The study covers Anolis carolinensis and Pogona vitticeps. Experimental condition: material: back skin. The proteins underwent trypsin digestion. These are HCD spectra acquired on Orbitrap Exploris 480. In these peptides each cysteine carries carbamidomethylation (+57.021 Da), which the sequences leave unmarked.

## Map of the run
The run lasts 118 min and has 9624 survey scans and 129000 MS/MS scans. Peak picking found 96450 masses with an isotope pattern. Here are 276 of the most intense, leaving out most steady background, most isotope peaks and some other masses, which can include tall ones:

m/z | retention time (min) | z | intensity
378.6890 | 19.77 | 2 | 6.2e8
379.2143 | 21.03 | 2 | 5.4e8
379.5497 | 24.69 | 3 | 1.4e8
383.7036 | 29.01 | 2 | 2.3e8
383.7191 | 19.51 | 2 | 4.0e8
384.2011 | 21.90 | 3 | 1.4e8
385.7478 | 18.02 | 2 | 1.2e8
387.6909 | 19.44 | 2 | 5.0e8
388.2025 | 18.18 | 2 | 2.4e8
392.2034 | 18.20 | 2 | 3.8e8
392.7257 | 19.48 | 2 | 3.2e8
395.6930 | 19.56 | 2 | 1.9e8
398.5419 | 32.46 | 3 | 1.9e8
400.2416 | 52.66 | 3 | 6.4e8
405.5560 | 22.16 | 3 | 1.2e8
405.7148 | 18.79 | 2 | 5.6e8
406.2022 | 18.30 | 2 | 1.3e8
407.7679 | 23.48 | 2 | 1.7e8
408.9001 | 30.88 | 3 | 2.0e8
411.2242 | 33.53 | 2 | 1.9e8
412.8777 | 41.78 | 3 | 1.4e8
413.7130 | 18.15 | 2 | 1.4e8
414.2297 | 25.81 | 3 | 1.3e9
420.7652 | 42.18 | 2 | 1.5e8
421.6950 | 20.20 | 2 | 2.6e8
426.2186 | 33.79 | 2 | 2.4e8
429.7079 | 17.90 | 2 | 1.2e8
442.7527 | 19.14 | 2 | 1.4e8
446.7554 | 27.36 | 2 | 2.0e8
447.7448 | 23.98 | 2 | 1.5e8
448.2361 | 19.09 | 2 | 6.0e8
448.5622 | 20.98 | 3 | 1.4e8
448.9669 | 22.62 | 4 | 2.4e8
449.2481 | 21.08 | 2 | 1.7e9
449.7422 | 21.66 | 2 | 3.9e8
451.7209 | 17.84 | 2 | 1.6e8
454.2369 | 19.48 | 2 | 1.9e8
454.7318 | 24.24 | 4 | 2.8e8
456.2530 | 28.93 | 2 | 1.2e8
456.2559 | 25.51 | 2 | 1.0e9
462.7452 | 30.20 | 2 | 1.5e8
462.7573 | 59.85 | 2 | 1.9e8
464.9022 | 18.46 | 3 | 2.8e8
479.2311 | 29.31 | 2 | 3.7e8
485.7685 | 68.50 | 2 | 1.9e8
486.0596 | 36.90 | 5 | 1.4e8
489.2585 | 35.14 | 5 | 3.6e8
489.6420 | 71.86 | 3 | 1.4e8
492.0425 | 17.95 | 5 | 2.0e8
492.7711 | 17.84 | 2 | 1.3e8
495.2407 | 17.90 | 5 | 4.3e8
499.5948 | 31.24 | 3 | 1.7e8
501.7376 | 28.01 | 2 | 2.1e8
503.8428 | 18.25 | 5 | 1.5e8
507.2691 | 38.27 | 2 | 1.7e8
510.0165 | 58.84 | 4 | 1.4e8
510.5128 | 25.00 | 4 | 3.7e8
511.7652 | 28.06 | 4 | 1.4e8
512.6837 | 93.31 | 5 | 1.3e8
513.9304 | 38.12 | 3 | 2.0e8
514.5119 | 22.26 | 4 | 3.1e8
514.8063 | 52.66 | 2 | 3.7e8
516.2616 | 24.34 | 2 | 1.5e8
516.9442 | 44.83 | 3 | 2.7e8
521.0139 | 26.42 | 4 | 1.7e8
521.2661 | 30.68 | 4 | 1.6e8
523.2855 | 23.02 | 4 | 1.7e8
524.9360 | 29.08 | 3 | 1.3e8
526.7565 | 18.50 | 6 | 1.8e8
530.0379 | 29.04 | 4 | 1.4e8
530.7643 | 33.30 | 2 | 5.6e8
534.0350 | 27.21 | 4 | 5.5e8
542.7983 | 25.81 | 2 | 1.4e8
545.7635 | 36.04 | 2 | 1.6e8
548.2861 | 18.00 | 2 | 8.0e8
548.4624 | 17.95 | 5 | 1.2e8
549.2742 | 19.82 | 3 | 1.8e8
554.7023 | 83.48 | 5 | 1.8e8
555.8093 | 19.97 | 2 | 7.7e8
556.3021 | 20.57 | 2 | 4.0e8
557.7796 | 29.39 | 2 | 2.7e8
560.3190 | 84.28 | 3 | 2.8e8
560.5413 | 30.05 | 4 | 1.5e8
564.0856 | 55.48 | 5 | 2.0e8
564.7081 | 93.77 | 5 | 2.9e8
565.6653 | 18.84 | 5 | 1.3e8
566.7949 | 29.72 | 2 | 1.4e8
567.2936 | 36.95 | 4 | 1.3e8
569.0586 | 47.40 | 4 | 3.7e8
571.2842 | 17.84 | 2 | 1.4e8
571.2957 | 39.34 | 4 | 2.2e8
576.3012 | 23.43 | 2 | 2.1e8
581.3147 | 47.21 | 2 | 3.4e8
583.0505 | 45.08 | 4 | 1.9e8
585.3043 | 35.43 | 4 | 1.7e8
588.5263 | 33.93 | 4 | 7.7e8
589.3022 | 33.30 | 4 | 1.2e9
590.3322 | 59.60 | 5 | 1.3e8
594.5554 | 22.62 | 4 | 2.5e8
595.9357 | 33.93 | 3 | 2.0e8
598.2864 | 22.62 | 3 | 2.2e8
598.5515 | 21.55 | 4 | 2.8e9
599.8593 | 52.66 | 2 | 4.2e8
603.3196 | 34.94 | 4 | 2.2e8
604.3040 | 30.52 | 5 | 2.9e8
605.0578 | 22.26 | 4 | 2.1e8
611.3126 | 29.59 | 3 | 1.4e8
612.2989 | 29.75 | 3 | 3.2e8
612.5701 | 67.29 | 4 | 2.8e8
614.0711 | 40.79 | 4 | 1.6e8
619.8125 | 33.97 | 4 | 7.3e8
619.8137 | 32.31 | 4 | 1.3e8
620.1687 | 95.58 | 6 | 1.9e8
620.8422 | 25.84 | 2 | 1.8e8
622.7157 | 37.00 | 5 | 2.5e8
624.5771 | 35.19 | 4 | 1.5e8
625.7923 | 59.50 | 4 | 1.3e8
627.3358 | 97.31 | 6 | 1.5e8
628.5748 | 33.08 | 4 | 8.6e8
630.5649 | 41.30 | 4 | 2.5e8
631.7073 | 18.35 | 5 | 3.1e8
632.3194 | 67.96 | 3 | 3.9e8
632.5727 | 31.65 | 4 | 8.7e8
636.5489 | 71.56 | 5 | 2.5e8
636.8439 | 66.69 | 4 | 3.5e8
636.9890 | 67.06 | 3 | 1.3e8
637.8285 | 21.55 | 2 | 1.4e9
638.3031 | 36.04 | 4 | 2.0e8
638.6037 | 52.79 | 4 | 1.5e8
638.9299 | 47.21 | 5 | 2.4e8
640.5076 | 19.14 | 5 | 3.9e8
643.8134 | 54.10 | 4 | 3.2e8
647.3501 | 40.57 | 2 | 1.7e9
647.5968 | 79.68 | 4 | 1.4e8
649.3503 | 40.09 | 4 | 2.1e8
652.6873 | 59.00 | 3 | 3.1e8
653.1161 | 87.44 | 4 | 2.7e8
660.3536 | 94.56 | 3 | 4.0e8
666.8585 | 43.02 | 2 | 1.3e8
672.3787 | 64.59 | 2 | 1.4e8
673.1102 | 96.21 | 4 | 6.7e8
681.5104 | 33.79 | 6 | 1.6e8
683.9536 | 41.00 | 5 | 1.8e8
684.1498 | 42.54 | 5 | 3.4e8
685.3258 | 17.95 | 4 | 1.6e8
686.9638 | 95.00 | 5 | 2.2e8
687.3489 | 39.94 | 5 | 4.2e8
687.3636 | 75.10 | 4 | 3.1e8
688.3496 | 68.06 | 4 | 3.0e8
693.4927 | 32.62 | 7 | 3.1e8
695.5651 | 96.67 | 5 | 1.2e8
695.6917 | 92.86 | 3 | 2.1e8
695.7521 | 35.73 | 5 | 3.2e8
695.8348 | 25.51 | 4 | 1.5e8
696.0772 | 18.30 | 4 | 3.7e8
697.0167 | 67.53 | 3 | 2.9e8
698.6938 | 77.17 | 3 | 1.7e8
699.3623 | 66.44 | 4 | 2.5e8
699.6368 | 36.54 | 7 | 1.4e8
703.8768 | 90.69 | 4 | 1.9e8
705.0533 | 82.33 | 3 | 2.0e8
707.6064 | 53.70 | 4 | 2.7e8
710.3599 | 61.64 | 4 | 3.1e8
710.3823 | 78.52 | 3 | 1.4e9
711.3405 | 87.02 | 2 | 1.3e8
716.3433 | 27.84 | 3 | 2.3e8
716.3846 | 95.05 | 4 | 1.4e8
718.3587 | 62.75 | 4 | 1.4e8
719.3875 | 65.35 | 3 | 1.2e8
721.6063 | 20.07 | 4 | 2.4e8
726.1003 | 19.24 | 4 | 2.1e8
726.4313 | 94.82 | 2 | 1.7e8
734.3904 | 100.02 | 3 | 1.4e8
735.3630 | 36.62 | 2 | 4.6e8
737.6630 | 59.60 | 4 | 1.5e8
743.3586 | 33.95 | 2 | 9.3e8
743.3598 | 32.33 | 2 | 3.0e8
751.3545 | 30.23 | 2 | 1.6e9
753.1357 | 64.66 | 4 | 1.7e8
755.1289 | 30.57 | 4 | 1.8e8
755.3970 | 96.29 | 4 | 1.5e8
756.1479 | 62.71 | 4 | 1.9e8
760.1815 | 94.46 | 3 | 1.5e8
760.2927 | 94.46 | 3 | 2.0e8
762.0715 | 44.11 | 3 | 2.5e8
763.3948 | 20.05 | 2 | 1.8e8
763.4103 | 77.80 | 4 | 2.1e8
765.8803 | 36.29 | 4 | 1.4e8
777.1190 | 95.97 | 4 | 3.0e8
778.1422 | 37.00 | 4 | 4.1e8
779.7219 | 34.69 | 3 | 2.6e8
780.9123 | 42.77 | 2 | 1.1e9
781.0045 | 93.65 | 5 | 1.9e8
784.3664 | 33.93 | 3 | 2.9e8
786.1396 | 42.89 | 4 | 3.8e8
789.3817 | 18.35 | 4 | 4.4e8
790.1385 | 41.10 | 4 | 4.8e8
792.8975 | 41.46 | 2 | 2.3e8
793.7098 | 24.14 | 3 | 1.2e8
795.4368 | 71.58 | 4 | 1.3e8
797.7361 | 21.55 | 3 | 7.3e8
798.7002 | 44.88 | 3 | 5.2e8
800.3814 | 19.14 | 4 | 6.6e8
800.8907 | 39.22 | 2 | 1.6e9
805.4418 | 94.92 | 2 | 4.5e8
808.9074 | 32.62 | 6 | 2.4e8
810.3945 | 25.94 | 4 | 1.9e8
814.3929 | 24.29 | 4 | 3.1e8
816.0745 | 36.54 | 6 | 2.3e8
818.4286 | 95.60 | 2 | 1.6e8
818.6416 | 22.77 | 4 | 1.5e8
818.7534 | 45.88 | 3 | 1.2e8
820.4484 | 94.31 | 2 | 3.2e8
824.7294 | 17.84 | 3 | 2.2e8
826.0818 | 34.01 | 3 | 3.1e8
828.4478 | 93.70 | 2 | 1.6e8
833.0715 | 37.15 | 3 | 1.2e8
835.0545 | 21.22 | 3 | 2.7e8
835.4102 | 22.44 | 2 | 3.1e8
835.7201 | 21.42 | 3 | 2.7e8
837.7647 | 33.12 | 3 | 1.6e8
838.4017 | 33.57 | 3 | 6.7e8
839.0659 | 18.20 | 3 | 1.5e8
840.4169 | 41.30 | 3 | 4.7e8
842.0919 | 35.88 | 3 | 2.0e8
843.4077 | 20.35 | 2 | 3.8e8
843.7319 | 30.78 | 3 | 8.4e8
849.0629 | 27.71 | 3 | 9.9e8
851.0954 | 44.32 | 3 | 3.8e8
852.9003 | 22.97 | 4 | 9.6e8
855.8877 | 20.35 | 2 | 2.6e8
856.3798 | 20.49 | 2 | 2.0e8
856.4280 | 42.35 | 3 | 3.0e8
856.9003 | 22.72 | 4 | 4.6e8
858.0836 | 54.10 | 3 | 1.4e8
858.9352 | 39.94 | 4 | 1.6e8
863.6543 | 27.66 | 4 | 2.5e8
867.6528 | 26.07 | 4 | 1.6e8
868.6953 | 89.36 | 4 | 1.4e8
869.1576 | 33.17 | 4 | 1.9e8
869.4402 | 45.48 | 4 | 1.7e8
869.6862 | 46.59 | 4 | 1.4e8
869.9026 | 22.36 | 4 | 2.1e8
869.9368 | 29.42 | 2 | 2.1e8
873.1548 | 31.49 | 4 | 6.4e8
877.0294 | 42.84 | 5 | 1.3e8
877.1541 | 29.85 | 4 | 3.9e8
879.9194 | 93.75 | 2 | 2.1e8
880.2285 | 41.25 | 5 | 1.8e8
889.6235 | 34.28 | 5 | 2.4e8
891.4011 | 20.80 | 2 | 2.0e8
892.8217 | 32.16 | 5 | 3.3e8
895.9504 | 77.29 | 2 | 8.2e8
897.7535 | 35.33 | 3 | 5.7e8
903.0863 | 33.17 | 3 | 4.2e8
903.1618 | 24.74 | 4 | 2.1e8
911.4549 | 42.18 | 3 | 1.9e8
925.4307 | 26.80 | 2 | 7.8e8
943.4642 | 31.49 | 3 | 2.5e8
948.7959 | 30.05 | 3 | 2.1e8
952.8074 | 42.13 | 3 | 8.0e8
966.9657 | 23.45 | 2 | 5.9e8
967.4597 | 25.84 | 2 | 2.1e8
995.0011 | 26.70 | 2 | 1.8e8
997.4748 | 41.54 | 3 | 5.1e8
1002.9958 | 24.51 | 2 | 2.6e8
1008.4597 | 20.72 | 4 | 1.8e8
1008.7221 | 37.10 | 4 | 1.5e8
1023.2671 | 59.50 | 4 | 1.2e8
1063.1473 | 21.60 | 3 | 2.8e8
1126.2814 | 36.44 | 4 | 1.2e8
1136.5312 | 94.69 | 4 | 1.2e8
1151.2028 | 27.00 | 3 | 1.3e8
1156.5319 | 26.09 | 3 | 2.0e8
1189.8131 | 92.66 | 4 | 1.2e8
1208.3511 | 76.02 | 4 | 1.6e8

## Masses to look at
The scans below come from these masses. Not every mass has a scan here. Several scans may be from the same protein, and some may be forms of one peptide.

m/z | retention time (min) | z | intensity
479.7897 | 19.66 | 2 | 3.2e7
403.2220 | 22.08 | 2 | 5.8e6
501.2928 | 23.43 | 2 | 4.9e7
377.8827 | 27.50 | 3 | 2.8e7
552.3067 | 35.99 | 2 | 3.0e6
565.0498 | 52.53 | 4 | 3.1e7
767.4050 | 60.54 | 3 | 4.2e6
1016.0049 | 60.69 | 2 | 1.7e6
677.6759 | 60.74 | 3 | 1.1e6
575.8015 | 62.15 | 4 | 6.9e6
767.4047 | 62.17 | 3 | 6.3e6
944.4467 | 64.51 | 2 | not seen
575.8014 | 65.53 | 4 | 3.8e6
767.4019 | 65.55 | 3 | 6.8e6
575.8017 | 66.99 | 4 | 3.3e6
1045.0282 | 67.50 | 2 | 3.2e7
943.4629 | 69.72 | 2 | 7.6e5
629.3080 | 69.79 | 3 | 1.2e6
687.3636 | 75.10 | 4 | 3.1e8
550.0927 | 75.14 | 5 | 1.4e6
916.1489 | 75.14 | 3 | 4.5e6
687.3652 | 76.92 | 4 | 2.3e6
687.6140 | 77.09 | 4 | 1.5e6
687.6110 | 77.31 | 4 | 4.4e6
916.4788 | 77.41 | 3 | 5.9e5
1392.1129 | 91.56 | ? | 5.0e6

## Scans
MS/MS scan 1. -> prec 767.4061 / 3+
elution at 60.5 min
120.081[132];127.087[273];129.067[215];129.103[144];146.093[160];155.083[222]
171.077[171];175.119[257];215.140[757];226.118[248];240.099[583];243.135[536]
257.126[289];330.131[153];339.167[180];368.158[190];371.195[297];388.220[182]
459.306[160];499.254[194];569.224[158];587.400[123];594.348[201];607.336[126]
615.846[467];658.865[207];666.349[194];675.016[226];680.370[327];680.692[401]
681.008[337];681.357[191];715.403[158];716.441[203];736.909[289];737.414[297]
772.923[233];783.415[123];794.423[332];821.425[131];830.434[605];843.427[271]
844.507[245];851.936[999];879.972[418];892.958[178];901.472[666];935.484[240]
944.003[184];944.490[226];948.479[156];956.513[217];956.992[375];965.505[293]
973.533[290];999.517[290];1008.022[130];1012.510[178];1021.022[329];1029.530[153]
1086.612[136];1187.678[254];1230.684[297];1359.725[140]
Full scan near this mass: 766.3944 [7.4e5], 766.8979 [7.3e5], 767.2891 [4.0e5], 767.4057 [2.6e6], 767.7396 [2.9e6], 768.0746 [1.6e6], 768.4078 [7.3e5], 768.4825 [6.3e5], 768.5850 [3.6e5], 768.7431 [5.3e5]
Ions assigned: 175.119 -> y1, 215.140 -> a2, 243.135 -> b2, 257.126 -> int QQ, 330.131 -> int VDD, 371.195 -> b3, 459.306 -> y3, 499.254 -> b4, 587.400 -> y4, 607.336 -> y10-NH3++, 615.846 -> y10++, 680.370 -> y11++, 716.441 -> y5, 736.909 -> y12++, 737.414 -> y12++ isotope, 794.423 -> y13++, 843.427 -> y14-NH3++, 844.507 -> y6, 851.936 -> y14++, 892.958 -> y15-NH3++, 901.472 -> y15++, 956.513 -> y7-NH3, 956.992 -> y16-NH3++, 965.505 -> y16++, 973.533 -> y7, 1021.022 -> y17-NH3++, 1029.530 -> y17++, 1230.684 -> y10, 1359.725 -> y11
Top candidate: LEQQVDDLEGSLEQEKK(carb)IR
Conf.: uncertain, 45%
Other contenders: LEQQVDDLEGSLEQEKK(carb)LR (uncertain, 45%); something unlisted (outside chance, 10%)
The sequence fits with Ile and with Leu.
From: Myosin-4-like (LOC110075058, A0ABM5FMB9)

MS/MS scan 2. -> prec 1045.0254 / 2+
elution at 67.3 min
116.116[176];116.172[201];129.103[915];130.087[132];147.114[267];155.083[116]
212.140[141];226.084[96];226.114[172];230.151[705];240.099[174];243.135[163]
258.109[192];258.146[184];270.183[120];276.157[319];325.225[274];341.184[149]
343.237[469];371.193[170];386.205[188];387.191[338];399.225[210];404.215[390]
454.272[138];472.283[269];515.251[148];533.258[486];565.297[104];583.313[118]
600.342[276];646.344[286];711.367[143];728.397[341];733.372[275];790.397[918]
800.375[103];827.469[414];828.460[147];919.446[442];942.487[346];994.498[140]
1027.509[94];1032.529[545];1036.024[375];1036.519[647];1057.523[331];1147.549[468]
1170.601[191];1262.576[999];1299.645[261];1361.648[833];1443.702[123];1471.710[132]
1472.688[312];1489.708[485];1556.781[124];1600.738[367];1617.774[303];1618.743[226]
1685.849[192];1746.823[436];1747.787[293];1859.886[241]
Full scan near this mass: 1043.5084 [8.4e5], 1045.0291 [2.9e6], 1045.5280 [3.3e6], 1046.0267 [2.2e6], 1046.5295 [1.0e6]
Ions assigned: 129.103 -> y1-H2O, 130.087 -> y1-NH3, 147.114 -> y1, 212.140 -> b2-H2O, 230.151 -> b2, 240.099 -> int EQ-H2O, 243.135 -> int LE, 258.109 -> int EQ, 258.146 -> y2-H2O, 276.157 -> y2, 325.225 -> b3-H2O, 343.237 -> b3, 371.193 -> int LEQ, 386.205 -> y3-H2O, 387.191 -> y3-NH3, 404.215 -> y3, 454.272 -> b4-H2O, 472.283 -> b4, 515.251 -> y4-H2O, 533.258 -> y4, 583.313 -> b5-NH3, 600.342 -> b5, 646.344 -> y5, 711.367 -> b6-NH3, 728.397 -> b6, 733.372 -> y6, 790.397 -> y7, 800.375 -> y14-H2O++, 827.469 -> b7, 919.446 -> y8, 942.487 -> b8, 994.498 -> y17++, 1032.529 -> y9, 1036.024 -> p-H2O++, 1036.519 -> p-NH3++, 1057.523 -> b9, 1147.549 -> y10, 1170.601 -> b10, 1262.576 -> y11, 1299.645 -> b11, 1361.648 -> y12, 1443.702 -> b13, 1471.710 -> y13-H2O, 1472.688 -> y13-NH3, 1489.708 -> y13, 1556.781 -> b14, 1600.738 -> y14-NH3, 1617.774 -> y14, 1685.849 -> b15, 1746.823 -> y15, 1859.886 -> y16
Top candidate: TKLEQQVDDLEGSLEQEK
Conf.: secure, 99%
Other contenders: nothing close
From: Myosin-4-like (LOC110075058, A0ABM5FMB9)

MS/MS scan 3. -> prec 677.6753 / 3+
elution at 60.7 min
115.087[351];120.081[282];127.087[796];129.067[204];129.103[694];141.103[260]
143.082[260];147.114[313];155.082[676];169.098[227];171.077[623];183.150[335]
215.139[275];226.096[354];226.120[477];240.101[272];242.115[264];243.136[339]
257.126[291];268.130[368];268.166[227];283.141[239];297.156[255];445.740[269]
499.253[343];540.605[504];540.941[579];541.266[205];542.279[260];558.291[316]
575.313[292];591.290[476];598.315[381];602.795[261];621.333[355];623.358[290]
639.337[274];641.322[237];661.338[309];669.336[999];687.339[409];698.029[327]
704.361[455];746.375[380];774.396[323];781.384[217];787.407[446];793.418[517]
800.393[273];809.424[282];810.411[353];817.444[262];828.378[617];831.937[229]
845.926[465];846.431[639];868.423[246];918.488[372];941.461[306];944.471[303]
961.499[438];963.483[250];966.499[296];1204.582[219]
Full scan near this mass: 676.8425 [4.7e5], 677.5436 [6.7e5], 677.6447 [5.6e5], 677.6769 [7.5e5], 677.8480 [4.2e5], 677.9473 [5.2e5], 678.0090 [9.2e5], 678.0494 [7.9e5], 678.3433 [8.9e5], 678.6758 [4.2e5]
Ions assigned: 129.103 -> y1-H2O, 147.114 -> y1, 215.139 -> a2, 243.136 -> b2, 499.253 -> b4, 558.291 -> y4-NH3, 575.313 -> y4, 687.339 -> y5-NH3, 704.361 -> y5, 817.444 -> y6, 828.378 -> b7, 941.461 -> b8, 944.471 -> y8-NH3, 961.499 -> y8
Top candidate: LEQQVDDLEGSLEQEK(carb)K
Conf.: probable, 90%
Other contenders: nothing close
From: Myosin-4-like (LOC110075058, A0ABM5FMB9)

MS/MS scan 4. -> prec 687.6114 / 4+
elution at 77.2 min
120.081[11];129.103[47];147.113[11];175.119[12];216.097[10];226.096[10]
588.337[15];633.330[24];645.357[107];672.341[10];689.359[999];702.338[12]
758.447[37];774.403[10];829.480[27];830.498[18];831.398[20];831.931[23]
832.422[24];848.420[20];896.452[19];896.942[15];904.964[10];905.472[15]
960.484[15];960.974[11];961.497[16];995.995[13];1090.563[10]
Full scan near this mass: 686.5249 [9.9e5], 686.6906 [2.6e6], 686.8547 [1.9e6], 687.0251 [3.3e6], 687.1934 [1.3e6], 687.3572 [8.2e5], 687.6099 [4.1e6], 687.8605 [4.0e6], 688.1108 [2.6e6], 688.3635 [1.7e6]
Ions assigned: 120.081 -> immonium F, 129.103 -> y1-H2O, 147.113 -> y1, 588.337 -> y5, 633.330 -> b5, 645.357 -> y6, 702.338 -> b6-H2O, 758.447 -> y7, 829.480 -> y8, 831.398 -> b7-NH3, 848.420 -> b7, 961.497 -> b8
Top candidate: KDFEISQLQSKIEDEQALGAQLQ(deam)K
Conf.: uncertain, 45%
Other contenders: KDFEISQLQSKIEDEQALGAQ(deam)LQK (uncertain, 40%); something unlisted (outside chance, 15%)
Same sequence; the site is what is uncertain.
From: Myosin-4-like (LOC110075058, A0ABM5FMB9)

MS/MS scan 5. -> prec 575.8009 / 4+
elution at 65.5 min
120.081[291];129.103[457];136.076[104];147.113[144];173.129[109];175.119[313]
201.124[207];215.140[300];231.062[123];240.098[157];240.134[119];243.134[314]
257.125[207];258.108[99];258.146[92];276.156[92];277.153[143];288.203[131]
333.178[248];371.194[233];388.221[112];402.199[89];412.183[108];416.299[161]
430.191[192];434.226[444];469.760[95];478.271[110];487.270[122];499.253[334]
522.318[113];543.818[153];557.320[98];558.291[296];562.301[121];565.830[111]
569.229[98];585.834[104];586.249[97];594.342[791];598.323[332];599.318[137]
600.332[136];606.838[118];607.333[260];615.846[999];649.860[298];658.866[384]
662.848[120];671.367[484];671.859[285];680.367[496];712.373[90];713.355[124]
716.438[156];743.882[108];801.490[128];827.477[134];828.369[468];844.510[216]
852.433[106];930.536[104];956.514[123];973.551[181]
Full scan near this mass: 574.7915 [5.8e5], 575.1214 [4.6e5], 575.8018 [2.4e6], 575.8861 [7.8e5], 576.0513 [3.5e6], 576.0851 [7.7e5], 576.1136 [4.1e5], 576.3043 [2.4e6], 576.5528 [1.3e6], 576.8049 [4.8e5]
Ions assigned: 173.129 -> int SL-CO, 175.119 -> y1, 201.124 -> int SL, 215.140 -> a2, 231.062 -> int DD, 240.098 -> int EQ-H2O, 240.134 -> int GSL-H2O, 243.134 -> b2, 257.125 -> int QQ, 258.108 -> int EQ, 258.146 -> int GSL, 288.203 -> y2, 371.194 -> b3, 416.299 -> y3, 478.271 -> y7-H2O++, 487.270 -> y7++, 499.253 -> b4, 543.818 -> y8++, 598.323 -> b5, 606.838 -> y10-H2O++, 607.333 -> y10-NH3++, 615.846 -> y10++, 671.367 -> y11-H2O++, 671.859 -> y11-NH3++, 680.367 -> y11++, 713.355 -> b6, 716.438 -> y5, 827.477 -> y6-NH3, 828.369 -> b7, 844.510 -> y6, 956.514 -> y7-NH3, 973.551 -> y7
Top candidate: LEQQVDDLEGSLEQEK(carb)KIR
Conf.: uncertain, 45%
Other contenders: LEQQVDDLEGSLEQEK(carb)KLR (uncertain, 45%); something unlisted (outside chance, 10%)
The sequence fits with Ile and with Leu.
From: Myosin-4-like (LOC110075058, A0ABM5FMB9)

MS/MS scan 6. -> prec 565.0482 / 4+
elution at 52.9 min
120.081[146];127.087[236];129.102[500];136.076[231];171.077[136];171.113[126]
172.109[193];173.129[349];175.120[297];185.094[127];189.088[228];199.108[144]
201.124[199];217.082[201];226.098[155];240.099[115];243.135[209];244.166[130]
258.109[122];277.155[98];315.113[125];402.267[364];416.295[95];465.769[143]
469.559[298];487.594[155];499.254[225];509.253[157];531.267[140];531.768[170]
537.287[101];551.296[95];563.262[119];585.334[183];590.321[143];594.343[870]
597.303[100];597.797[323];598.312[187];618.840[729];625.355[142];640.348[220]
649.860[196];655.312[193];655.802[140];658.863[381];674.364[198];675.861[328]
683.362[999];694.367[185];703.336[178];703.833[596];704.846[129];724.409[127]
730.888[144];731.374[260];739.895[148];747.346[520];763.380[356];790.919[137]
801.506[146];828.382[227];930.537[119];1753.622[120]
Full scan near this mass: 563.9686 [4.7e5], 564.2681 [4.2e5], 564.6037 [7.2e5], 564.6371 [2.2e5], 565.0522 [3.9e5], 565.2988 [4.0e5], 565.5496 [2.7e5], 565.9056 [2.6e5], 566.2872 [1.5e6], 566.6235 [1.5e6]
Ions assigned: 175.120 -> y1, 243.135 -> b2, 416.295 -> y3, 465.769 -> y7++, 499.254 -> b4, 585.334 -> y10-H2O++, 594.343 -> y10++, 598.312 -> b5, 649.860 -> y11-H2O++, 658.863 -> y11++, 801.506 -> y6, 828.382 -> b7, 930.537 -> y7
Top candidate: LEQQVDDLEGSLEQEKKIR
Conf.: uncertain, 50%
Other contenders: LEQQVDDLEGSLEQEKKLR (uncertain, 50%)
The sequence fits with Ile and with Leu.
From: Myosin-4-like (LOC110075058, A0ABM5FMB9)

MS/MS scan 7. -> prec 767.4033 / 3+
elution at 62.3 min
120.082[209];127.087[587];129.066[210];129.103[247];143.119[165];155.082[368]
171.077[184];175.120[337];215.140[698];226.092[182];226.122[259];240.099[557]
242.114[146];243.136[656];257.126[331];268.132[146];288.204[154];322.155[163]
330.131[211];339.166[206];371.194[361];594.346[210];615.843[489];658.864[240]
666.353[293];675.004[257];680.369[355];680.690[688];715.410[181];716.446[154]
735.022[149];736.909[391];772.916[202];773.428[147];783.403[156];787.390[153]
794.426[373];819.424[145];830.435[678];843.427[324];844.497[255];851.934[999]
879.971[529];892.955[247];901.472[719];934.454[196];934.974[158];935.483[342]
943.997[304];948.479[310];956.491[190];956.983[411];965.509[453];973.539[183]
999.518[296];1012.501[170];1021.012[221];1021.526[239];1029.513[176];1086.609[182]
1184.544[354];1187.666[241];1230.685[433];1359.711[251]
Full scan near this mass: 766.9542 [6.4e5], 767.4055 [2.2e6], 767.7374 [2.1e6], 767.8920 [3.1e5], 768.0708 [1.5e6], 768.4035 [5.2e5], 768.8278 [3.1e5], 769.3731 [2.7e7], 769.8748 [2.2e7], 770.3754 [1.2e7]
Ions assigned: 175.120 -> y1, 215.140 -> a2, 243.136 -> b2, 257.126 -> int QQ, 288.204 -> y2, 330.131 -> int VDD, 371.194 -> b3, 615.843 -> y10++, 680.369 -> y11++, 716.446 -> y5, 736.909 -> y12++, 794.426 -> y13++, 843.427 -> y14-NH3++, 844.497 -> y6, 851.934 -> y14++, 892.955 -> y15-NH3++, 901.472 -> y15++, 956.491 -> y16-H2O++, 956.983 -> y16-NH3++, 965.509 -> y16++, 973.539 -> y7, 1021.012 -> y17-NH3++, 1029.513 -> y17++, 1086.609 -> y8, 1230.685 -> y10, 1359.711 -> y11
Top candidate: LEQQVDDLEGSLEQEK(carb)KIR
Conf.: outside chance, 35%
Other contenders: LEQQVDDLEGSLEQEKK(carb)IR (outside chance, 25%); LEQQVDDLEGSLEQEKK(carb)LR (outside chance, 25%); something unlisted (outside chance, 15%)
From: Myosin-4-like (LOC110075058, A0ABM5FMB9)

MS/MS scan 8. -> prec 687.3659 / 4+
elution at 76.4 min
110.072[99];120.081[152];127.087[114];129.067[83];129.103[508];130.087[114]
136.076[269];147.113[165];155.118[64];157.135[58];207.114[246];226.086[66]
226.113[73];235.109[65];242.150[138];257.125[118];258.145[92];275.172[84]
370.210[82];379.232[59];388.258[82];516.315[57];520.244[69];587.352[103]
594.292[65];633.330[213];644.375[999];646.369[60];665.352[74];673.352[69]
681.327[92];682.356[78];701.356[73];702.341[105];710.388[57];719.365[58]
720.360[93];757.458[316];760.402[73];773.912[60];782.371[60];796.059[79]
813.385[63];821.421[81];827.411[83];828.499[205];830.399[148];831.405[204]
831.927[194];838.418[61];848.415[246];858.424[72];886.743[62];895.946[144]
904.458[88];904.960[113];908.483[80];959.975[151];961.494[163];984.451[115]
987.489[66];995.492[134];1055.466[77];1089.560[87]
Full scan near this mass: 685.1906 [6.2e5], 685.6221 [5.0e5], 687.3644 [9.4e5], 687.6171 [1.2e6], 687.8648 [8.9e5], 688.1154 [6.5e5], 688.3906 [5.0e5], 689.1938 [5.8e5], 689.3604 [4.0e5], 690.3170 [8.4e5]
Ions assigned: 120.081 -> immonium F, 129.067 -> int GA, 129.103 -> y1-H2O, 130.087 -> y1-NH3, 147.113 -> y1, 242.150 -> int QL, 257.125 -> int GAQ, 258.145 -> y2-NH3, 275.172 -> y2, 370.210 -> int QLQ, 379.232 -> y7++, 388.258 -> y3, 516.315 -> y4, 520.244 -> b4, 587.352 -> y5, 633.330 -> b5, 644.375 -> y6, 702.341 -> b6-H2O, 720.360 -> b6, 757.458 -> y7, 773.912 -> b13++, 828.499 -> y8, 830.399 -> b7-H2O, 848.415 -> b7, 895.946 -> b15++, 959.975 -> b16++, 961.494 -> b8, 995.492 -> b17++, 1089.560 -> b9
Top candidate: KDFEISQLQSKIEDEQALGAQLQK
Conf.: secure, 99%
Other contenders: nothing close
From: Myosin-4-like (LOC110075058, A0ABM5FMB9)

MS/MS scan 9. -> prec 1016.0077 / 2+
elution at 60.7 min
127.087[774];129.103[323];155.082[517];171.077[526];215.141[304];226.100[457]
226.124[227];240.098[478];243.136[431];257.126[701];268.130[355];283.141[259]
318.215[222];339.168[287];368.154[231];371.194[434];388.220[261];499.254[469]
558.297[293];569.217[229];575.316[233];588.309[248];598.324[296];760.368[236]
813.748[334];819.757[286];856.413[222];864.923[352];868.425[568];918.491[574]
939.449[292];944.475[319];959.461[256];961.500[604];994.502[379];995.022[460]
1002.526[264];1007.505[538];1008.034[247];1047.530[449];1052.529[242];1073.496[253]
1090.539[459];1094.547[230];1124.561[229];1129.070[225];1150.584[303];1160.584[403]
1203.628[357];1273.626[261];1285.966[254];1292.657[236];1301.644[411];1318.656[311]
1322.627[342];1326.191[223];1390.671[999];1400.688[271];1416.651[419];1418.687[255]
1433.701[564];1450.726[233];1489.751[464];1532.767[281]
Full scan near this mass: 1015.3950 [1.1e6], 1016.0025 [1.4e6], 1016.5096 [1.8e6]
Same neutral mass as scan 3, in a different charge state and at about the same time. The peaks in common include that scan's b2, b4, y4 and y8.
Ions assigned: 129.103 -> y1-H2O, 215.141 -> a2, 243.136 -> b2, 318.215 -> y2, 371.194 -> b3, 499.254 -> b4, 558.297 -> y4-NH3, 575.316 -> y4, 598.324 -> b5, 944.475 -> y8-NH3, 959.461 -> y16++, 961.500 -> y8, 1090.539 -> y9, 1203.628 -> y10, 1318.656 -> y11, 1416.651 -> y12-NH3
Top candidate: LEQQVDDLEGSLEQEK(carb)K
Conf.: probable, 90%
Other contenders: nothing close
From: Myosin-4-like (LOC110075058, A0ABM5FMB9)

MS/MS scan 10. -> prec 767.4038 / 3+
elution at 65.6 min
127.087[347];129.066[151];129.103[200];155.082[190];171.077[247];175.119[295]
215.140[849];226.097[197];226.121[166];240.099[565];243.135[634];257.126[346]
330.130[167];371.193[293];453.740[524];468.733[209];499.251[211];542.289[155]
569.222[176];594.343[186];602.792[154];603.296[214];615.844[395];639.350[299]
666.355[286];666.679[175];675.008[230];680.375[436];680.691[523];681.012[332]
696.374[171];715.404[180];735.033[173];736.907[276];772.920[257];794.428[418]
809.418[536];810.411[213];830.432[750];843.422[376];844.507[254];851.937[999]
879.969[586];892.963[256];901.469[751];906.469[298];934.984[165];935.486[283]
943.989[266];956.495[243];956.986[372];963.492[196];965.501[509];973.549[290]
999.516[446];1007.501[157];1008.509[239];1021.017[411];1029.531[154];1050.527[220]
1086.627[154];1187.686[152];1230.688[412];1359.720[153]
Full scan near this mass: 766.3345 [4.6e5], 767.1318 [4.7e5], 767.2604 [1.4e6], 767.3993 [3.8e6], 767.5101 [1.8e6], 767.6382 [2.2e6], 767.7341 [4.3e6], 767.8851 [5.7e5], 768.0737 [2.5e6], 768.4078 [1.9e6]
Ions assigned: 175.119 -> y1, 215.140 -> a2, 243.135 -> b2, 257.126 -> int QQ, 330.130 -> int VDD, 371.193 -> b3, 499.251 -> b4, 615.844 -> y10++, 680.375 -> y11++, 736.907 -> y12++, 794.428 -> y13++, 843.422 -> y14-NH3++, 844.507 -> y6, 851.937 -> y14++, 892.963 -> y15-NH3++, 901.469 -> y15++, 956.495 -> y16-H2O++, 956.986 -> y16-NH3++, 965.501 -> y16++, 973.549 -> y7, 1021.017 -> y17-NH3++, 1029.531 -> y17++, 1086.627 -> y8, 1230.688 -> y10, 1359.720 -> y11
Top candidate: LEQQVDDLEGSLEQEK(carb)KIR
Conf.: outside chance, 30%
Other contenders: LEQQVDDLEGSLEQEK(carb)KLR (outside chance, 30%); LEQQVDDLEGSLEQEKK(carb)IR (outside chance, 20%); something unlisted (outside chance, 20%)
From: Myosin-4-like (LOC110075058, A0ABM5FMB9)

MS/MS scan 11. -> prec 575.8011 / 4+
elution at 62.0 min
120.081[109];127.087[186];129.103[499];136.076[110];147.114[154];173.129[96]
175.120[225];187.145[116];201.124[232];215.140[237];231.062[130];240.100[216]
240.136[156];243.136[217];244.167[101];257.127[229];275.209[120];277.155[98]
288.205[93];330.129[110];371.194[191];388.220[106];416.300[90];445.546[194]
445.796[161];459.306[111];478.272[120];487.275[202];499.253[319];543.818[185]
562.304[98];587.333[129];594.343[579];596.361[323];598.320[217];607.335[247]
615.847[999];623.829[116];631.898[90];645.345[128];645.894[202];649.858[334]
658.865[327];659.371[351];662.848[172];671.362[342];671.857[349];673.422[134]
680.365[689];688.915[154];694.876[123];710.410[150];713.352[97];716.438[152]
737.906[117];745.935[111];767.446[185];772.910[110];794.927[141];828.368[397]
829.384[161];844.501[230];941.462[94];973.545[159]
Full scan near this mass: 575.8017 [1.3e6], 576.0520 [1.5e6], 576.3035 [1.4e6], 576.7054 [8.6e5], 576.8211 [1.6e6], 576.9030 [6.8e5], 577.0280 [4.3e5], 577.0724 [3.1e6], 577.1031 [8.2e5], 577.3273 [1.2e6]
Ions assigned: 173.129 -> int SL-CO, 175.120 -> y1, 201.124 -> int SL, 215.140 -> a2, 231.062 -> int DD, 243.136 -> b2, 257.127 -> int QQ, 288.205 -> y2, 330.129 -> int VDD, 371.194 -> b3, 459.306 -> y3, 478.272 -> y7-H2O++, 487.275 -> y7++, 499.253 -> b4, 543.818 -> y8++, 587.333 -> y9++, 598.320 -> b5, 607.335 -> y10-NH3++, 615.847 -> y10++, 671.362 -> y11-H2O++, 671.857 -> y11-NH3++, 680.365 -> y11++, 713.352 -> b6, 716.438 -> y5, 828.368 -> b7, 844.501 -> y6, 941.462 -> b8, 973.545 -> y7
Top candidate: LEQQVDDLEGSLEQEKK(carb)IR
Conf.: outside chance, 30%
Other contenders: LEQQVDDLEGSLEQEKK(carb)LR (outside chance, 30%); LEQQVDDLEGSLEQEK(carb)KIR (outside chance, 30%)
From: Myosin-4-like (LOC110075058, A0ABM5FMB9)

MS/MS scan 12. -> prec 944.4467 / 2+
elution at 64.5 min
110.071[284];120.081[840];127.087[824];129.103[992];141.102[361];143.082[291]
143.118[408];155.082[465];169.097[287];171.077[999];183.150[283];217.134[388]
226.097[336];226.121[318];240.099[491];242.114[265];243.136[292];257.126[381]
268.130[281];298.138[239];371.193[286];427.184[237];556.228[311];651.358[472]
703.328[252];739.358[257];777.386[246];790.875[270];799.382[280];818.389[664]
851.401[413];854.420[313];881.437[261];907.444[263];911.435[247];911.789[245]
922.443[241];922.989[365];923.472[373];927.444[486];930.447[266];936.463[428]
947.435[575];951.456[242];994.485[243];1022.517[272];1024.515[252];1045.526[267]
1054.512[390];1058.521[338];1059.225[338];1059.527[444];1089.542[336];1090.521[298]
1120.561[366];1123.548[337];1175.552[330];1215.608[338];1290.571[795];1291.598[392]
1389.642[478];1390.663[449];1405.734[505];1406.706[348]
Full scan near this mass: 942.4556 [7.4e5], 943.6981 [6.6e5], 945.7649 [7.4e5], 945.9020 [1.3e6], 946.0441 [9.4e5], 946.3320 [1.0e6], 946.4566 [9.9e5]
Ions assigned: 129.103 -> y1-H2O, 243.136 -> b2, 371.193 -> b3, 818.389 -> y7, 947.435 -> y8, 1175.552 -> y10, 1290.571 -> y11, 1389.642 -> y12
Top candidate: LEQQVDDLEGS(fo)LEQEK
Conf.: outside chance, 35%
Other contenders: something unlisted (favoured, 65%)
From: Myosin-4-like (LOC110075058, A0ABM5FMB9), if the peptide is right

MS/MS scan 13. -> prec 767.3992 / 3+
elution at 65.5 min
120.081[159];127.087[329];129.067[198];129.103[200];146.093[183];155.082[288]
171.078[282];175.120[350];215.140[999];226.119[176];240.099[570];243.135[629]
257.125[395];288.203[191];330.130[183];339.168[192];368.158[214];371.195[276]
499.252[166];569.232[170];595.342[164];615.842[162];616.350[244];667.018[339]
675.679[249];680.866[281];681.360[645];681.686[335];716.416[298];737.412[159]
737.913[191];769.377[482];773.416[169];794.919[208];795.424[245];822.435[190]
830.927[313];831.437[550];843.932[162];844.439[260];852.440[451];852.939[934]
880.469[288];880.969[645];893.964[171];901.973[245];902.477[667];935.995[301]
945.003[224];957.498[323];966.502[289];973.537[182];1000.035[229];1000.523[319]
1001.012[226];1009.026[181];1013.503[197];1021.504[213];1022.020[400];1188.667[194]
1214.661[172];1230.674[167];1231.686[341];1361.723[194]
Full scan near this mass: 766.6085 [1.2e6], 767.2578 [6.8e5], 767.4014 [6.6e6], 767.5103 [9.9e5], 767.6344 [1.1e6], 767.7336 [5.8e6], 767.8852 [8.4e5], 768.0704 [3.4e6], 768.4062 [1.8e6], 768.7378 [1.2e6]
Ions assigned: 175.120 -> y1, 215.140 -> a2, 243.135 -> b2, 288.203 -> y2, 371.195 -> b3, 499.252 -> b4, 615.842 -> y10++, 973.537 -> y7, 1230.674 -> y10
Top candidate: LEQQVDDLEGSLEQEK(carb)KIR
Conf.: outside chance, 15%
Other contenders: LEQQVDDLEGSLEQEK(carb)KLR (outside chance, 15%); LEQQVDDLEGSLEQEKK(carb)IR (outside chance, 10%); something unlisted (uncertain, 60%)
From: Myosin-4-like (LOC110075058, A0ABM5FMB9), if the peptide is right

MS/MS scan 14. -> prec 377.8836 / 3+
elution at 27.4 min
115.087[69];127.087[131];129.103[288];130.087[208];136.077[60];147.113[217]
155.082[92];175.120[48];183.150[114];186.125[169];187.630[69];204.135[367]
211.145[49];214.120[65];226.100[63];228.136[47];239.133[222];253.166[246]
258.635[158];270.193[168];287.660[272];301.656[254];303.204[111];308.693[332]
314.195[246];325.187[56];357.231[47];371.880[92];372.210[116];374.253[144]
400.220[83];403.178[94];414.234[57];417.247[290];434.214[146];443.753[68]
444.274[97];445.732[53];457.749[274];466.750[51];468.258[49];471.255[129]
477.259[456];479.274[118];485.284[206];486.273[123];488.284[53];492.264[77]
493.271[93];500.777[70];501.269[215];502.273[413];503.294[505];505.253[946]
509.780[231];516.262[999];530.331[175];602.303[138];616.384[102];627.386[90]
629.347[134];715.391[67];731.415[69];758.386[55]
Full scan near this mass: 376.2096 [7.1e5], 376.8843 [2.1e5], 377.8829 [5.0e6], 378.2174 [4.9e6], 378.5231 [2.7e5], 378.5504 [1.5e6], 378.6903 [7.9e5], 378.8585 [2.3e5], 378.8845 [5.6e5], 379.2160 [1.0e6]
Ions assigned: 127.087 -> b2-NH3++, 129.103 -> y1-H2O, 130.087 -> y1-NH3, 147.113 -> y1, 187.630 -> y3++, 253.166 -> b2-NH3, 258.635 -> b4++, 270.193 -> b2, 308.693 -> y5++, 371.880 -> p-H2O+++, 372.210 -> p-NH3+++, 374.253 -> y3, 403.178 -> int RMD, 457.749 -> b7++, 485.284 -> y4-H2O, 486.273 -> y4-NH3, 493.271 -> b8++, 500.777 -> y8-H2O++, 501.269 -> y8-NH3++, 503.294 -> y4, 509.780 -> y8++, 516.262 -> b4, 616.384 -> y5, 629.347 -> b5, 731.415 -> y6, 758.386 -> b6
Top candidate: IRMDLERAK
Conf.: uncertain, 50%
Other contenders: LRMDLERAK (uncertain, 50%)
The sequence fits with Ile and with Leu.
From: Myosin-4-like (LOC110075058, A0ABM5FMB9)

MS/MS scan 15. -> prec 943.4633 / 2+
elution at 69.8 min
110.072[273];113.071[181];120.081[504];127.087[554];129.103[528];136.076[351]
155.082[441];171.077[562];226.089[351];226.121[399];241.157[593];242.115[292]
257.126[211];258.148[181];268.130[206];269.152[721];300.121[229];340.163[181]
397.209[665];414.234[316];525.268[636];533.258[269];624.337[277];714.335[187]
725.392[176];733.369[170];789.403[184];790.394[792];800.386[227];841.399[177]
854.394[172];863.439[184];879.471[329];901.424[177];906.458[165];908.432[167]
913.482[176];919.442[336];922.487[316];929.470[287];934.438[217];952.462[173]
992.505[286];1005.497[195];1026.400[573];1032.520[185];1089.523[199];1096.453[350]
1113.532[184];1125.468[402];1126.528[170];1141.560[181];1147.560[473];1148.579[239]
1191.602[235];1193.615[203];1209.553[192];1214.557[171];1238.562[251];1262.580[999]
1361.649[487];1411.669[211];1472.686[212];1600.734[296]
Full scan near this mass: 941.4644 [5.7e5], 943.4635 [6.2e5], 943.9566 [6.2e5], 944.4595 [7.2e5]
Compared with scan 2, the neutral mass is about 203.12 Da lighter. The peaks in common include scan 2's y4, y6, y7, y8, y9, y10, y11 and y12. Moved by the same mass: that scan's b4 to 269.152 (b2 here), b5 to 397.209 (b3 here), b6 to 525.268 (b4 here), b7 to 624.337 (b5 here), b9 to 854.394 (b7 here).
Ions assigned: 129.103 -> y1-H2O, 241.157 -> a2, 258.148 -> y2-H2O, 269.152 -> b2, 397.209 -> b3, 525.268 -> b4, 533.258 -> y4, 624.337 -> b5, 733.369 -> y6, 790.394 -> y7, 800.386 -> y14-H2O++, 854.394 -> b7, 901.424 -> y8-H2O, 919.442 -> y8, 1032.520 -> y9, 1147.560 -> y10, 1262.580 -> y11, 1361.649 -> y12, 1472.686 -> y13-NH3, 1600.734 -> y14-NH3
Top candidate: (+26)-LEQQVDDLEGSLEQEK
Conf.: probable, 85%
Other contenders: something unlisted (outside chance, 15%)
From: Myosin-4-like (LOC110075058, A0ABM5FMB9)

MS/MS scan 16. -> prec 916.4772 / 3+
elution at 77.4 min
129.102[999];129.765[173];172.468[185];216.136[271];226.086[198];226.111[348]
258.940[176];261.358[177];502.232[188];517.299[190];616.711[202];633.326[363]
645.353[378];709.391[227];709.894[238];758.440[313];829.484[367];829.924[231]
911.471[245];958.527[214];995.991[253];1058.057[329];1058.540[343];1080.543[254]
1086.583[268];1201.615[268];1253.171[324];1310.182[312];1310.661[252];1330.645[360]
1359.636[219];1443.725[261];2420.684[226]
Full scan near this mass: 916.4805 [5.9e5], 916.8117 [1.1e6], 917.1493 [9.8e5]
Relative to scan 8, this peptide measures about 0.98 Da heavier. The peaks in common include scan 8's b5. Moved by the same mass: scan 8's y4 to 517.299, y6 to 645.353, y7 to 758.440, y8 to 829.484.
Ions assigned: 129.102 -> y1-H2O, 216.136 -> a2, 502.232 -> b4-H2O, 517.299 -> y4, 633.326 -> b5, 645.353 -> y6, 709.391 -> b12++, 709.894 -> b12++ isotope, 758.440 -> y7, 829.484 -> y8, 829.924 -> y15++, 1058.057 -> y19++, 1080.543 -> b19++, 1086.583 -> y10, 1201.615 -> y11, 1310.182 -> y23++, 1330.645 -> y12, 1443.725 -> y13
Top candidate: KDFEISQLQSKIEDEQALGAQLQ(deam)K
Conf.: uncertain, 60%
Other contenders: KDFEISQLQSKIEDEQALGAQ(deam)LQK (uncertain, 40%)
Same sequence; the site is what is uncertain.
From: Myosin-4-like (LOC110075058, A0ABM5FMB9)

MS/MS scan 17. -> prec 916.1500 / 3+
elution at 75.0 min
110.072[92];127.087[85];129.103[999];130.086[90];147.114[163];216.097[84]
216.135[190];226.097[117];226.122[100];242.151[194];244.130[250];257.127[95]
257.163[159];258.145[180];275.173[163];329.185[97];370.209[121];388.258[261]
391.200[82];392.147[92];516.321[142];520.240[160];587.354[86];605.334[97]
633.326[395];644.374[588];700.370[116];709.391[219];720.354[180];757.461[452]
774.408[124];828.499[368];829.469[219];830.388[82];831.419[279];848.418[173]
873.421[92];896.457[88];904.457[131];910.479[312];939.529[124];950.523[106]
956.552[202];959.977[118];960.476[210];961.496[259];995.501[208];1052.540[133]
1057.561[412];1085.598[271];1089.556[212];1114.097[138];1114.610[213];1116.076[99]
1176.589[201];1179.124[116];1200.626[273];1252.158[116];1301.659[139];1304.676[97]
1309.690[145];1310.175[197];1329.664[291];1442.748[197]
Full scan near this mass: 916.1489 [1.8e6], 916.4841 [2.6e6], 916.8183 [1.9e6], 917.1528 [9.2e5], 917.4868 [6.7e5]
Same neutral mass as scan 8, in a different charge state. Recurring here: scan 8's y1, y2, y3, y4, y5, y6, y7 and y8.
Ions assigned: 129.103 -> y1-H2O, 130.086 -> y1-NH3, 147.114 -> y1, 216.097 -> int SQ, 216.135 -> a2, 226.122 -> b2-H2O, 242.151 -> int QL, 244.130 -> b2, 257.127 -> int GAQ, 257.163 -> y2-H2O, 258.145 -> y2-NH3, 275.173 -> y2, 329.185 -> int ISQ, 370.209 -> int QLQ, 388.258 -> y3, 391.200 -> b3, 392.147 -> int DFE, 516.321 -> y4, 520.240 -> b4, 587.354 -> y5, 605.334 -> a5, 633.326 -> b5, 644.374 -> y6, 709.391 -> b12++, 720.354 -> b6, 757.461 -> y7, 828.499 -> y8, 831.419 -> b14++, 848.418 -> b7, 910.479 -> p-NH3+++, 939.529 -> y9-NH3, 956.552 -> y9, 959.977 -> b16++, 960.476 -> b16++ isotope, 961.496 -> b8, 995.501 -> b17++, 1057.561 -> y19++, 1085.598 -> y10, 1089.556 -> b9, 1114.097 -> y20++, 1116.076 -> b20++, 1176.589 -> b10, 1200.626 -> y11, 1252.158 -> y22++, 1304.676 -> b11, 1309.690 -> y23++, 1329.664 -> y12, 1442.748 -> y13
Top candidate: KDFEISQLQSKIEDEQALGAQLQK
Conf.: secure, 99%
Other contenders: nothing close
From: Myosin-4-like (LOC110075058, A0ABM5FMB9)

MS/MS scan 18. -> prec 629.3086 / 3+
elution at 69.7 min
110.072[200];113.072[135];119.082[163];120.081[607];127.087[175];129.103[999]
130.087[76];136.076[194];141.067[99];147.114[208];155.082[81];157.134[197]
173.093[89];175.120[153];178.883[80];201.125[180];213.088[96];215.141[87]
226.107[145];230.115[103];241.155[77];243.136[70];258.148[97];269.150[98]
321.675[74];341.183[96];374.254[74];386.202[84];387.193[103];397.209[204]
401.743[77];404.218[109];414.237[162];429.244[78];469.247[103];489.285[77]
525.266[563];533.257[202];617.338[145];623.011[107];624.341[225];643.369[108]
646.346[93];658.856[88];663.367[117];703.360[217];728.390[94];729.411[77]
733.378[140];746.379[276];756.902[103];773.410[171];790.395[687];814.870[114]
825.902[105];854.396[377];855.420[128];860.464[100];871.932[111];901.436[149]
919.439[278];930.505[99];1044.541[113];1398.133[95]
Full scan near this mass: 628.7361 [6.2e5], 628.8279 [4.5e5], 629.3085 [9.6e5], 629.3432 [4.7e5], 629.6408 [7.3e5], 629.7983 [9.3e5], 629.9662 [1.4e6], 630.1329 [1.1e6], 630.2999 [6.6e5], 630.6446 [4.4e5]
Same neutral mass as scan 15, at another charge and at about the same time. Recurring here: that scan's b3, b4, b5, b7, y4, y6, y7 and y8.
Ions assigned: 129.103 -> y1-H2O, 130.087 -> y1-NH3, 147.114 -> y1, 241.155 -> a2, 258.148 -> y2-H2O, 269.150 -> b2, 386.202 -> y3-H2O, 387.193 -> y3-NH3, 397.209 -> b3, 404.218 -> y3, 525.266 -> b4, 533.257 -> y4, 624.341 -> b5, 646.346 -> y5, 733.378 -> y6, 790.395 -> y7, 854.396 -> b7, 901.436 -> y8-H2O, 919.439 -> y8
Top candidate: (+26)-LEQQVDDLEGSLEQEK
Conf.: probable, 90%
Other contenders: nothing close
From: Myosin-4-like (LOC110075058, A0ABM5FMB9)

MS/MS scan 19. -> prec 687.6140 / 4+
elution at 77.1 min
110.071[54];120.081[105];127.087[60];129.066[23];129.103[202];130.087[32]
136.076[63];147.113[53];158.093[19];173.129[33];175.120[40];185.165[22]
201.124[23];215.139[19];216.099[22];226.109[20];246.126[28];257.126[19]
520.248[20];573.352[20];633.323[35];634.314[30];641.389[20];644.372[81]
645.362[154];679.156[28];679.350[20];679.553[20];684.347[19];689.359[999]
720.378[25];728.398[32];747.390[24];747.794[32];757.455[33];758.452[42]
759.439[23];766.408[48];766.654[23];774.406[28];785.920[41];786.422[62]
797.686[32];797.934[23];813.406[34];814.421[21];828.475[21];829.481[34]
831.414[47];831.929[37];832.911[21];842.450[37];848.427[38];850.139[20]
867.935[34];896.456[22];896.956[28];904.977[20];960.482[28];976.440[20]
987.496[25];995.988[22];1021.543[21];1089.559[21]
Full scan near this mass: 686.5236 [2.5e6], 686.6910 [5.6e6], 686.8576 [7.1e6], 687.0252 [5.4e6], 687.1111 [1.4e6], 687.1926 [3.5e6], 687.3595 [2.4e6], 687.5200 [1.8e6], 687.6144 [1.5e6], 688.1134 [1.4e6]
Ions assigned: 120.081 -> immonium F, 129.103 -> y1-H2O, 130.087 -> y1-NH3, 147.113 -> y1, 520.248 -> b4, 633.323 -> b5, 645.362 -> y6, 758.452 -> y7, 786.422 -> y14++, 829.481 -> y8, 831.414 -> b14++, 848.427 -> b7, 1089.559 -> b9
Top candidate: KDFEISQLQSKIEDEQALGAQLQ(deam)K
Conf.: outside chance, 30%
Other contenders: KDFEISQLQSKIEDEQALGAQ(deam)LQK (outside chance, 20%); KDFEISQLQSKIEDEQALGAQLQK picked at isotope +1 (outside chance, 20%); KDFEISQLQSKIEDEQ(deam)ALGAQLQK (outside chance, 10%); something unlisted (outside chance, 20%)
From: Myosin-4-like (LOC110075058, A0ABM5FMB9), if the peptide is right

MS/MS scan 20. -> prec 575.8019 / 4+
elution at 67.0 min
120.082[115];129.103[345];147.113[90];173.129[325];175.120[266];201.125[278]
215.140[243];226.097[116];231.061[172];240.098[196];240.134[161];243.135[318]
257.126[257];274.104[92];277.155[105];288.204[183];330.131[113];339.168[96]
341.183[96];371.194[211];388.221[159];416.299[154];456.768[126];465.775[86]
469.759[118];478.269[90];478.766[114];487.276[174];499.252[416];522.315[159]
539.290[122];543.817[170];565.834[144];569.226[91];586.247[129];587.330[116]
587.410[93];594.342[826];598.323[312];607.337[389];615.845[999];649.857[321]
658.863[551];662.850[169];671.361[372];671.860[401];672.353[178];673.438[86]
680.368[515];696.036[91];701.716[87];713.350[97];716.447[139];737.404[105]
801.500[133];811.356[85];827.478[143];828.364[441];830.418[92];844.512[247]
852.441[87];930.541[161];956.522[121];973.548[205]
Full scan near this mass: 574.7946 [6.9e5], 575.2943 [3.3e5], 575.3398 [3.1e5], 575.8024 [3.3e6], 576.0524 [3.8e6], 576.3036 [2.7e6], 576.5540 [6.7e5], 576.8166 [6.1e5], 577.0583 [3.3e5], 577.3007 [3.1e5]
Ions assigned: 173.129 -> int SL-CO, 175.120 -> y1, 201.125 -> int SL, 215.140 -> a2, 231.061 -> int DD, 243.135 -> b2, 257.126 -> int QQ, 274.104 -> int EGS, 288.204 -> y2, 330.131 -> int VDD, 371.194 -> b3, 416.299 -> y3, 478.269 -> y7-H2O++, 478.766 -> y7-NH3++, 487.276 -> y7++, 499.252 -> b4, 543.817 -> y8++, 587.330 -> y9++, 598.323 -> b5, 607.337 -> y10-NH3++, 615.845 -> y10++, 671.361 -> y11-H2O++, 671.860 -> y11-NH3++, 680.368 -> y11++, 713.350 -> b6, 716.447 -> y5, 811.356 -> b7-NH3, 827.478 -> y6-NH3, 844.512 -> y6, 956.522 -> y7-NH3, 973.548 -> y7
Top candidate: LEQQVDDLEGSLEQEK(carb)KIR
Conf.: uncertain, 45%
Other contenders: LEQQVDDLEGSLEQEK(carb)KLR (uncertain, 45%); something unlisted (outside chance, 10%)
The sequence fits with Ile and with Leu.
From: Myosin-4-like (LOC110075058, A0ABM5FMB9)

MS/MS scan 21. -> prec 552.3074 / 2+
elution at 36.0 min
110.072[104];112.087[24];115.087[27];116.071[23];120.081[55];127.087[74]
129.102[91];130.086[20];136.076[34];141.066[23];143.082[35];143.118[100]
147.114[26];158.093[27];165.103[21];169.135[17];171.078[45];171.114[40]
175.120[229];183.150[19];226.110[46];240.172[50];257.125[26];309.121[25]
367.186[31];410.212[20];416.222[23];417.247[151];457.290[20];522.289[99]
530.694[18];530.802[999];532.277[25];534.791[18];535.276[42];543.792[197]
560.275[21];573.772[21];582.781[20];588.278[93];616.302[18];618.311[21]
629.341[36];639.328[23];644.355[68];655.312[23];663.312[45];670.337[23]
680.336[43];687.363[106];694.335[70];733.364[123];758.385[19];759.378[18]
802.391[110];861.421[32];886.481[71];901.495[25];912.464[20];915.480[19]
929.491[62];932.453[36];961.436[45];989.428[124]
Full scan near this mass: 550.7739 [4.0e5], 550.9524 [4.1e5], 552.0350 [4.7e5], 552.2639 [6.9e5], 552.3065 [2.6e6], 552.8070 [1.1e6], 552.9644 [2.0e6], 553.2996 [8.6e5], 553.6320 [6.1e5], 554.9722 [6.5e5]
Ions assigned: 112.087 -> immonium R-NH3, 158.093 -> y1-NH3, 175.120 -> y1, 410.212 -> y6++, 417.247 -> y3, 532.277 -> y4, 543.792 -> p-NH3++, 663.312 -> y5, 670.337 -> b5-NH3, 687.363 -> b5, 802.391 -> y6-NH3, 901.495 -> a7, 912.464 -> b7-NH3, 915.480 -> y7-NH3, 929.491 -> b7
Top candidate: K(carb)IRMDLER
Conf.: uncertain, 40%
Other contenders: K(carb)LRMDLER (uncertain, 40%); something unlisted (outside chance, 20%)
The sequence fits with Ile and with Leu.
From: Myosin-4-like (LOC110075058, A0ABM5FMB9)

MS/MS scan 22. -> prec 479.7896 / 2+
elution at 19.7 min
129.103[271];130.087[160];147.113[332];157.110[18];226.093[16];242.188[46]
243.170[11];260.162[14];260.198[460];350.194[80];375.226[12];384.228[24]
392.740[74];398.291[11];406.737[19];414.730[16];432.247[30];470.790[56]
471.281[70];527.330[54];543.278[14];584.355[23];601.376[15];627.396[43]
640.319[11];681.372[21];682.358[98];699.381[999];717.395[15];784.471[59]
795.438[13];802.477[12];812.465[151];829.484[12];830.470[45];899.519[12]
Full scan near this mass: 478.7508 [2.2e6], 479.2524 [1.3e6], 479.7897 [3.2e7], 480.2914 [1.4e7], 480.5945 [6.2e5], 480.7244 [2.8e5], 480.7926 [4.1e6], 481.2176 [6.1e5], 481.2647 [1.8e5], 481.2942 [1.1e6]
Ions assigned: 129.103 -> y1-H2O, 130.087 -> y1-NH3, 147.113 -> y1, 242.188 -> y2-H2O, 243.170 -> y2-NH3, 260.198 -> y2, 350.194 -> b6++, 375.226 -> y3, 398.291 -> b3, 406.737 -> b7++, 432.247 -> y4, 471.281 -> p-NH3++, 527.330 -> b4, 543.278 -> y5-H2O, 584.355 -> b5, 681.372 -> b6-H2O, 682.358 -> b6-NH3, 699.381 -> b6, 784.471 -> a7, 795.438 -> b7-NH3, 802.477 -> y7, 812.465 -> b7
Top candidate: RKLEGDLK
Conf.: secure, 99%
Other contenders: nothing close
From: Myosin-4-like (LOC110075058, A0ABM5FMB9)

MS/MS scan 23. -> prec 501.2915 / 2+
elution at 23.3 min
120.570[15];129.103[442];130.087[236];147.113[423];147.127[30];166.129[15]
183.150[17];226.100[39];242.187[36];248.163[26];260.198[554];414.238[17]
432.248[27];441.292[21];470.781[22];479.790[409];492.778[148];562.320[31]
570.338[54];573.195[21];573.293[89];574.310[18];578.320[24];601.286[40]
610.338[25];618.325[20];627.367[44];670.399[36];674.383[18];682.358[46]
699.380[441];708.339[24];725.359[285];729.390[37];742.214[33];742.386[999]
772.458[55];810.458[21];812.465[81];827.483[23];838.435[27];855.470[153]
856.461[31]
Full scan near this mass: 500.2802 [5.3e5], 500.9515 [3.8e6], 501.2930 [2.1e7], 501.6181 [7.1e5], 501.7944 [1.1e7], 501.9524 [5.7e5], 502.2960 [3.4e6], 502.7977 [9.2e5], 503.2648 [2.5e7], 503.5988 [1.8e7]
Against scan 22, this peptide measures about 43.00 Da heavier. The peaks in common include that scan's y1, y2 and y4. Shifted by that mass: scan 22's b3 to 441.292, b4 to 570.338, b5 to 627.367, b6 to 742.386, b7 to 855.470.
Ions assigned: 129.103 -> y1-H2O, 130.087 -> y1-NH3, 147.113 -> y1, 242.187 -> y2-H2O, 260.198 -> y2, 414.238 -> y4-H2O, 432.248 -> y4, 441.292 -> b3, 492.778 -> p-NH3++, 570.338 -> b4, 610.338 -> b5-NH3, 627.367 -> b5, 674.383 -> y6, 725.359 -> b6-NH3, 742.386 -> b6, 827.483 -> a7, 838.435 -> b7-NH3, 855.470 -> b7
Top candidate: RK(carb)LEGDLK
Conf.: probable, 85%
Other contenders: something unlisted (outside chance, 15%)
From: Myosin-4-like (LOC110075058, A0ABM5FMB9)

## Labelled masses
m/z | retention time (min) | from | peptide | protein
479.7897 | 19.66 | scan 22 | RKLEGDLK | Myosin-4-like (A0ABM5FMB9)
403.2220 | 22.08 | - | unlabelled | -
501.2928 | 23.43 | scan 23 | RK(carb)LEGDLK | Myosin-4-like (A0ABM5FMB9)
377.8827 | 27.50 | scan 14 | IRMDLERAK (I or L uncertain) | Myosin-4-like (A0ABM5FMB9)
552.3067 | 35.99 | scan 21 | K(carb)IRMDLER (I or L uncertain) | Myosin-4-like (A0ABM5FMB9)
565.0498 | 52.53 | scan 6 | LEQQVDDLEGSLEQEKKIR (I or L uncertain) | Myosin-4-like (A0ABM5FMB9)
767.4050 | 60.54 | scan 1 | LEQQVDDLEGSLEQEKK(carb)IR (I or L uncertain) | Myosin-4-like (A0ABM5FMB9)
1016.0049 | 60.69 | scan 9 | LEQQVDDLEGSLEQEK(carb)K | Myosin-4-like (A0ABM5FMB9)
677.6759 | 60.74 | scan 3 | LEQQVDDLEGSLEQEK(carb)K | Myosin-4-like (A0ABM5FMB9)
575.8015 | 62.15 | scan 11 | LEQQVDDLEGSLEQEKK(carb)IR (site uncertain) | Myosin-4-like (A0ABM5FMB9)
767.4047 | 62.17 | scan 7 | LEQQVDDLEGSLEQEK(carb)KIR (site uncertain) | Myosin-4-like (A0ABM5FMB9)
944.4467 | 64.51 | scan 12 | LEQQVDDLEGS(fo)LEQEK (only a guess) | Myosin-4-like (A0ABM5FMB9), if the peptide is right
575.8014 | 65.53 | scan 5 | LEQQVDDLEGSLEQEK(carb)KIR (I or L uncertain) | Myosin-4-like (A0ABM5FMB9)
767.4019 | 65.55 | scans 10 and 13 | LEQQVDDLEGSLEQEK(carb)KIR (site uncertain) | Myosin-4-like (A0ABM5FMB9)
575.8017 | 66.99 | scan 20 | LEQQVDDLEGSLEQEK(carb)KIR (I or L uncertain) | Myosin-4-like (A0ABM5FMB9)
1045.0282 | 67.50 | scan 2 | TKLEQQVDDLEGSLEQEK | Myosin-4-like (A0ABM5FMB9)
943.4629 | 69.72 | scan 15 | (+26)-LEQQVDDLEGSLEQEK | Myosin-4-like (A0ABM5FMB9)
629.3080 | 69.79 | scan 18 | (+26)-LEQQVDDLEGSLEQEK | Myosin-4-like (A0ABM5FMB9)
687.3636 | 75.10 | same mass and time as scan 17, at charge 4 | KDFEISQLQSKIEDEQALGAQLQK | Myosin-4-like (A0ABM5FMB9)
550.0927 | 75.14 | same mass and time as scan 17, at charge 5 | KDFEISQLQSKIEDEQALGAQLQK | Myosin-4-like (A0ABM5FMB9)
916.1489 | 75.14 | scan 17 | KDFEISQLQSKIEDEQALGAQLQK | Myosin-4-like (A0ABM5FMB9)
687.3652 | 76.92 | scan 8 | KDFEISQLQSKIEDEQALGAQLQK | Myosin-4-like (A0ABM5FMB9)
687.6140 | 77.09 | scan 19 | KDFEISQLQSKIEDEQALGAQLQ(deam)K (only a guess) | Myosin-4-like (A0ABM5FMB9), if the peptide is right
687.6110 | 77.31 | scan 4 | KDFEISQLQSKIEDEQALGAQLQ(deam)K (site uncertain) | Myosin-4-like (A0ABM5FMB9)
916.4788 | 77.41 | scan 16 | KDFEISQLQSKIEDEQALGAQLQ(deam)K (site uncertain) | Myosin-4-like (A0ABM5FMB9)
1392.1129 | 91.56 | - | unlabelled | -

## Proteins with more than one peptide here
- Scans 1, 2, 3, 4, 5, 6, 7, 8, 9, 10, 11, 14, 15, 16, 17, 18, 20, 21, 22 and 23: 8 peptides of Myosin-4-like (LOC110075058, A0ABM5FMB9). These scans cover residues 1026-1061 and 1084-1107 of its 1936 residues. Scans 12, 13 and 19 may belong here too.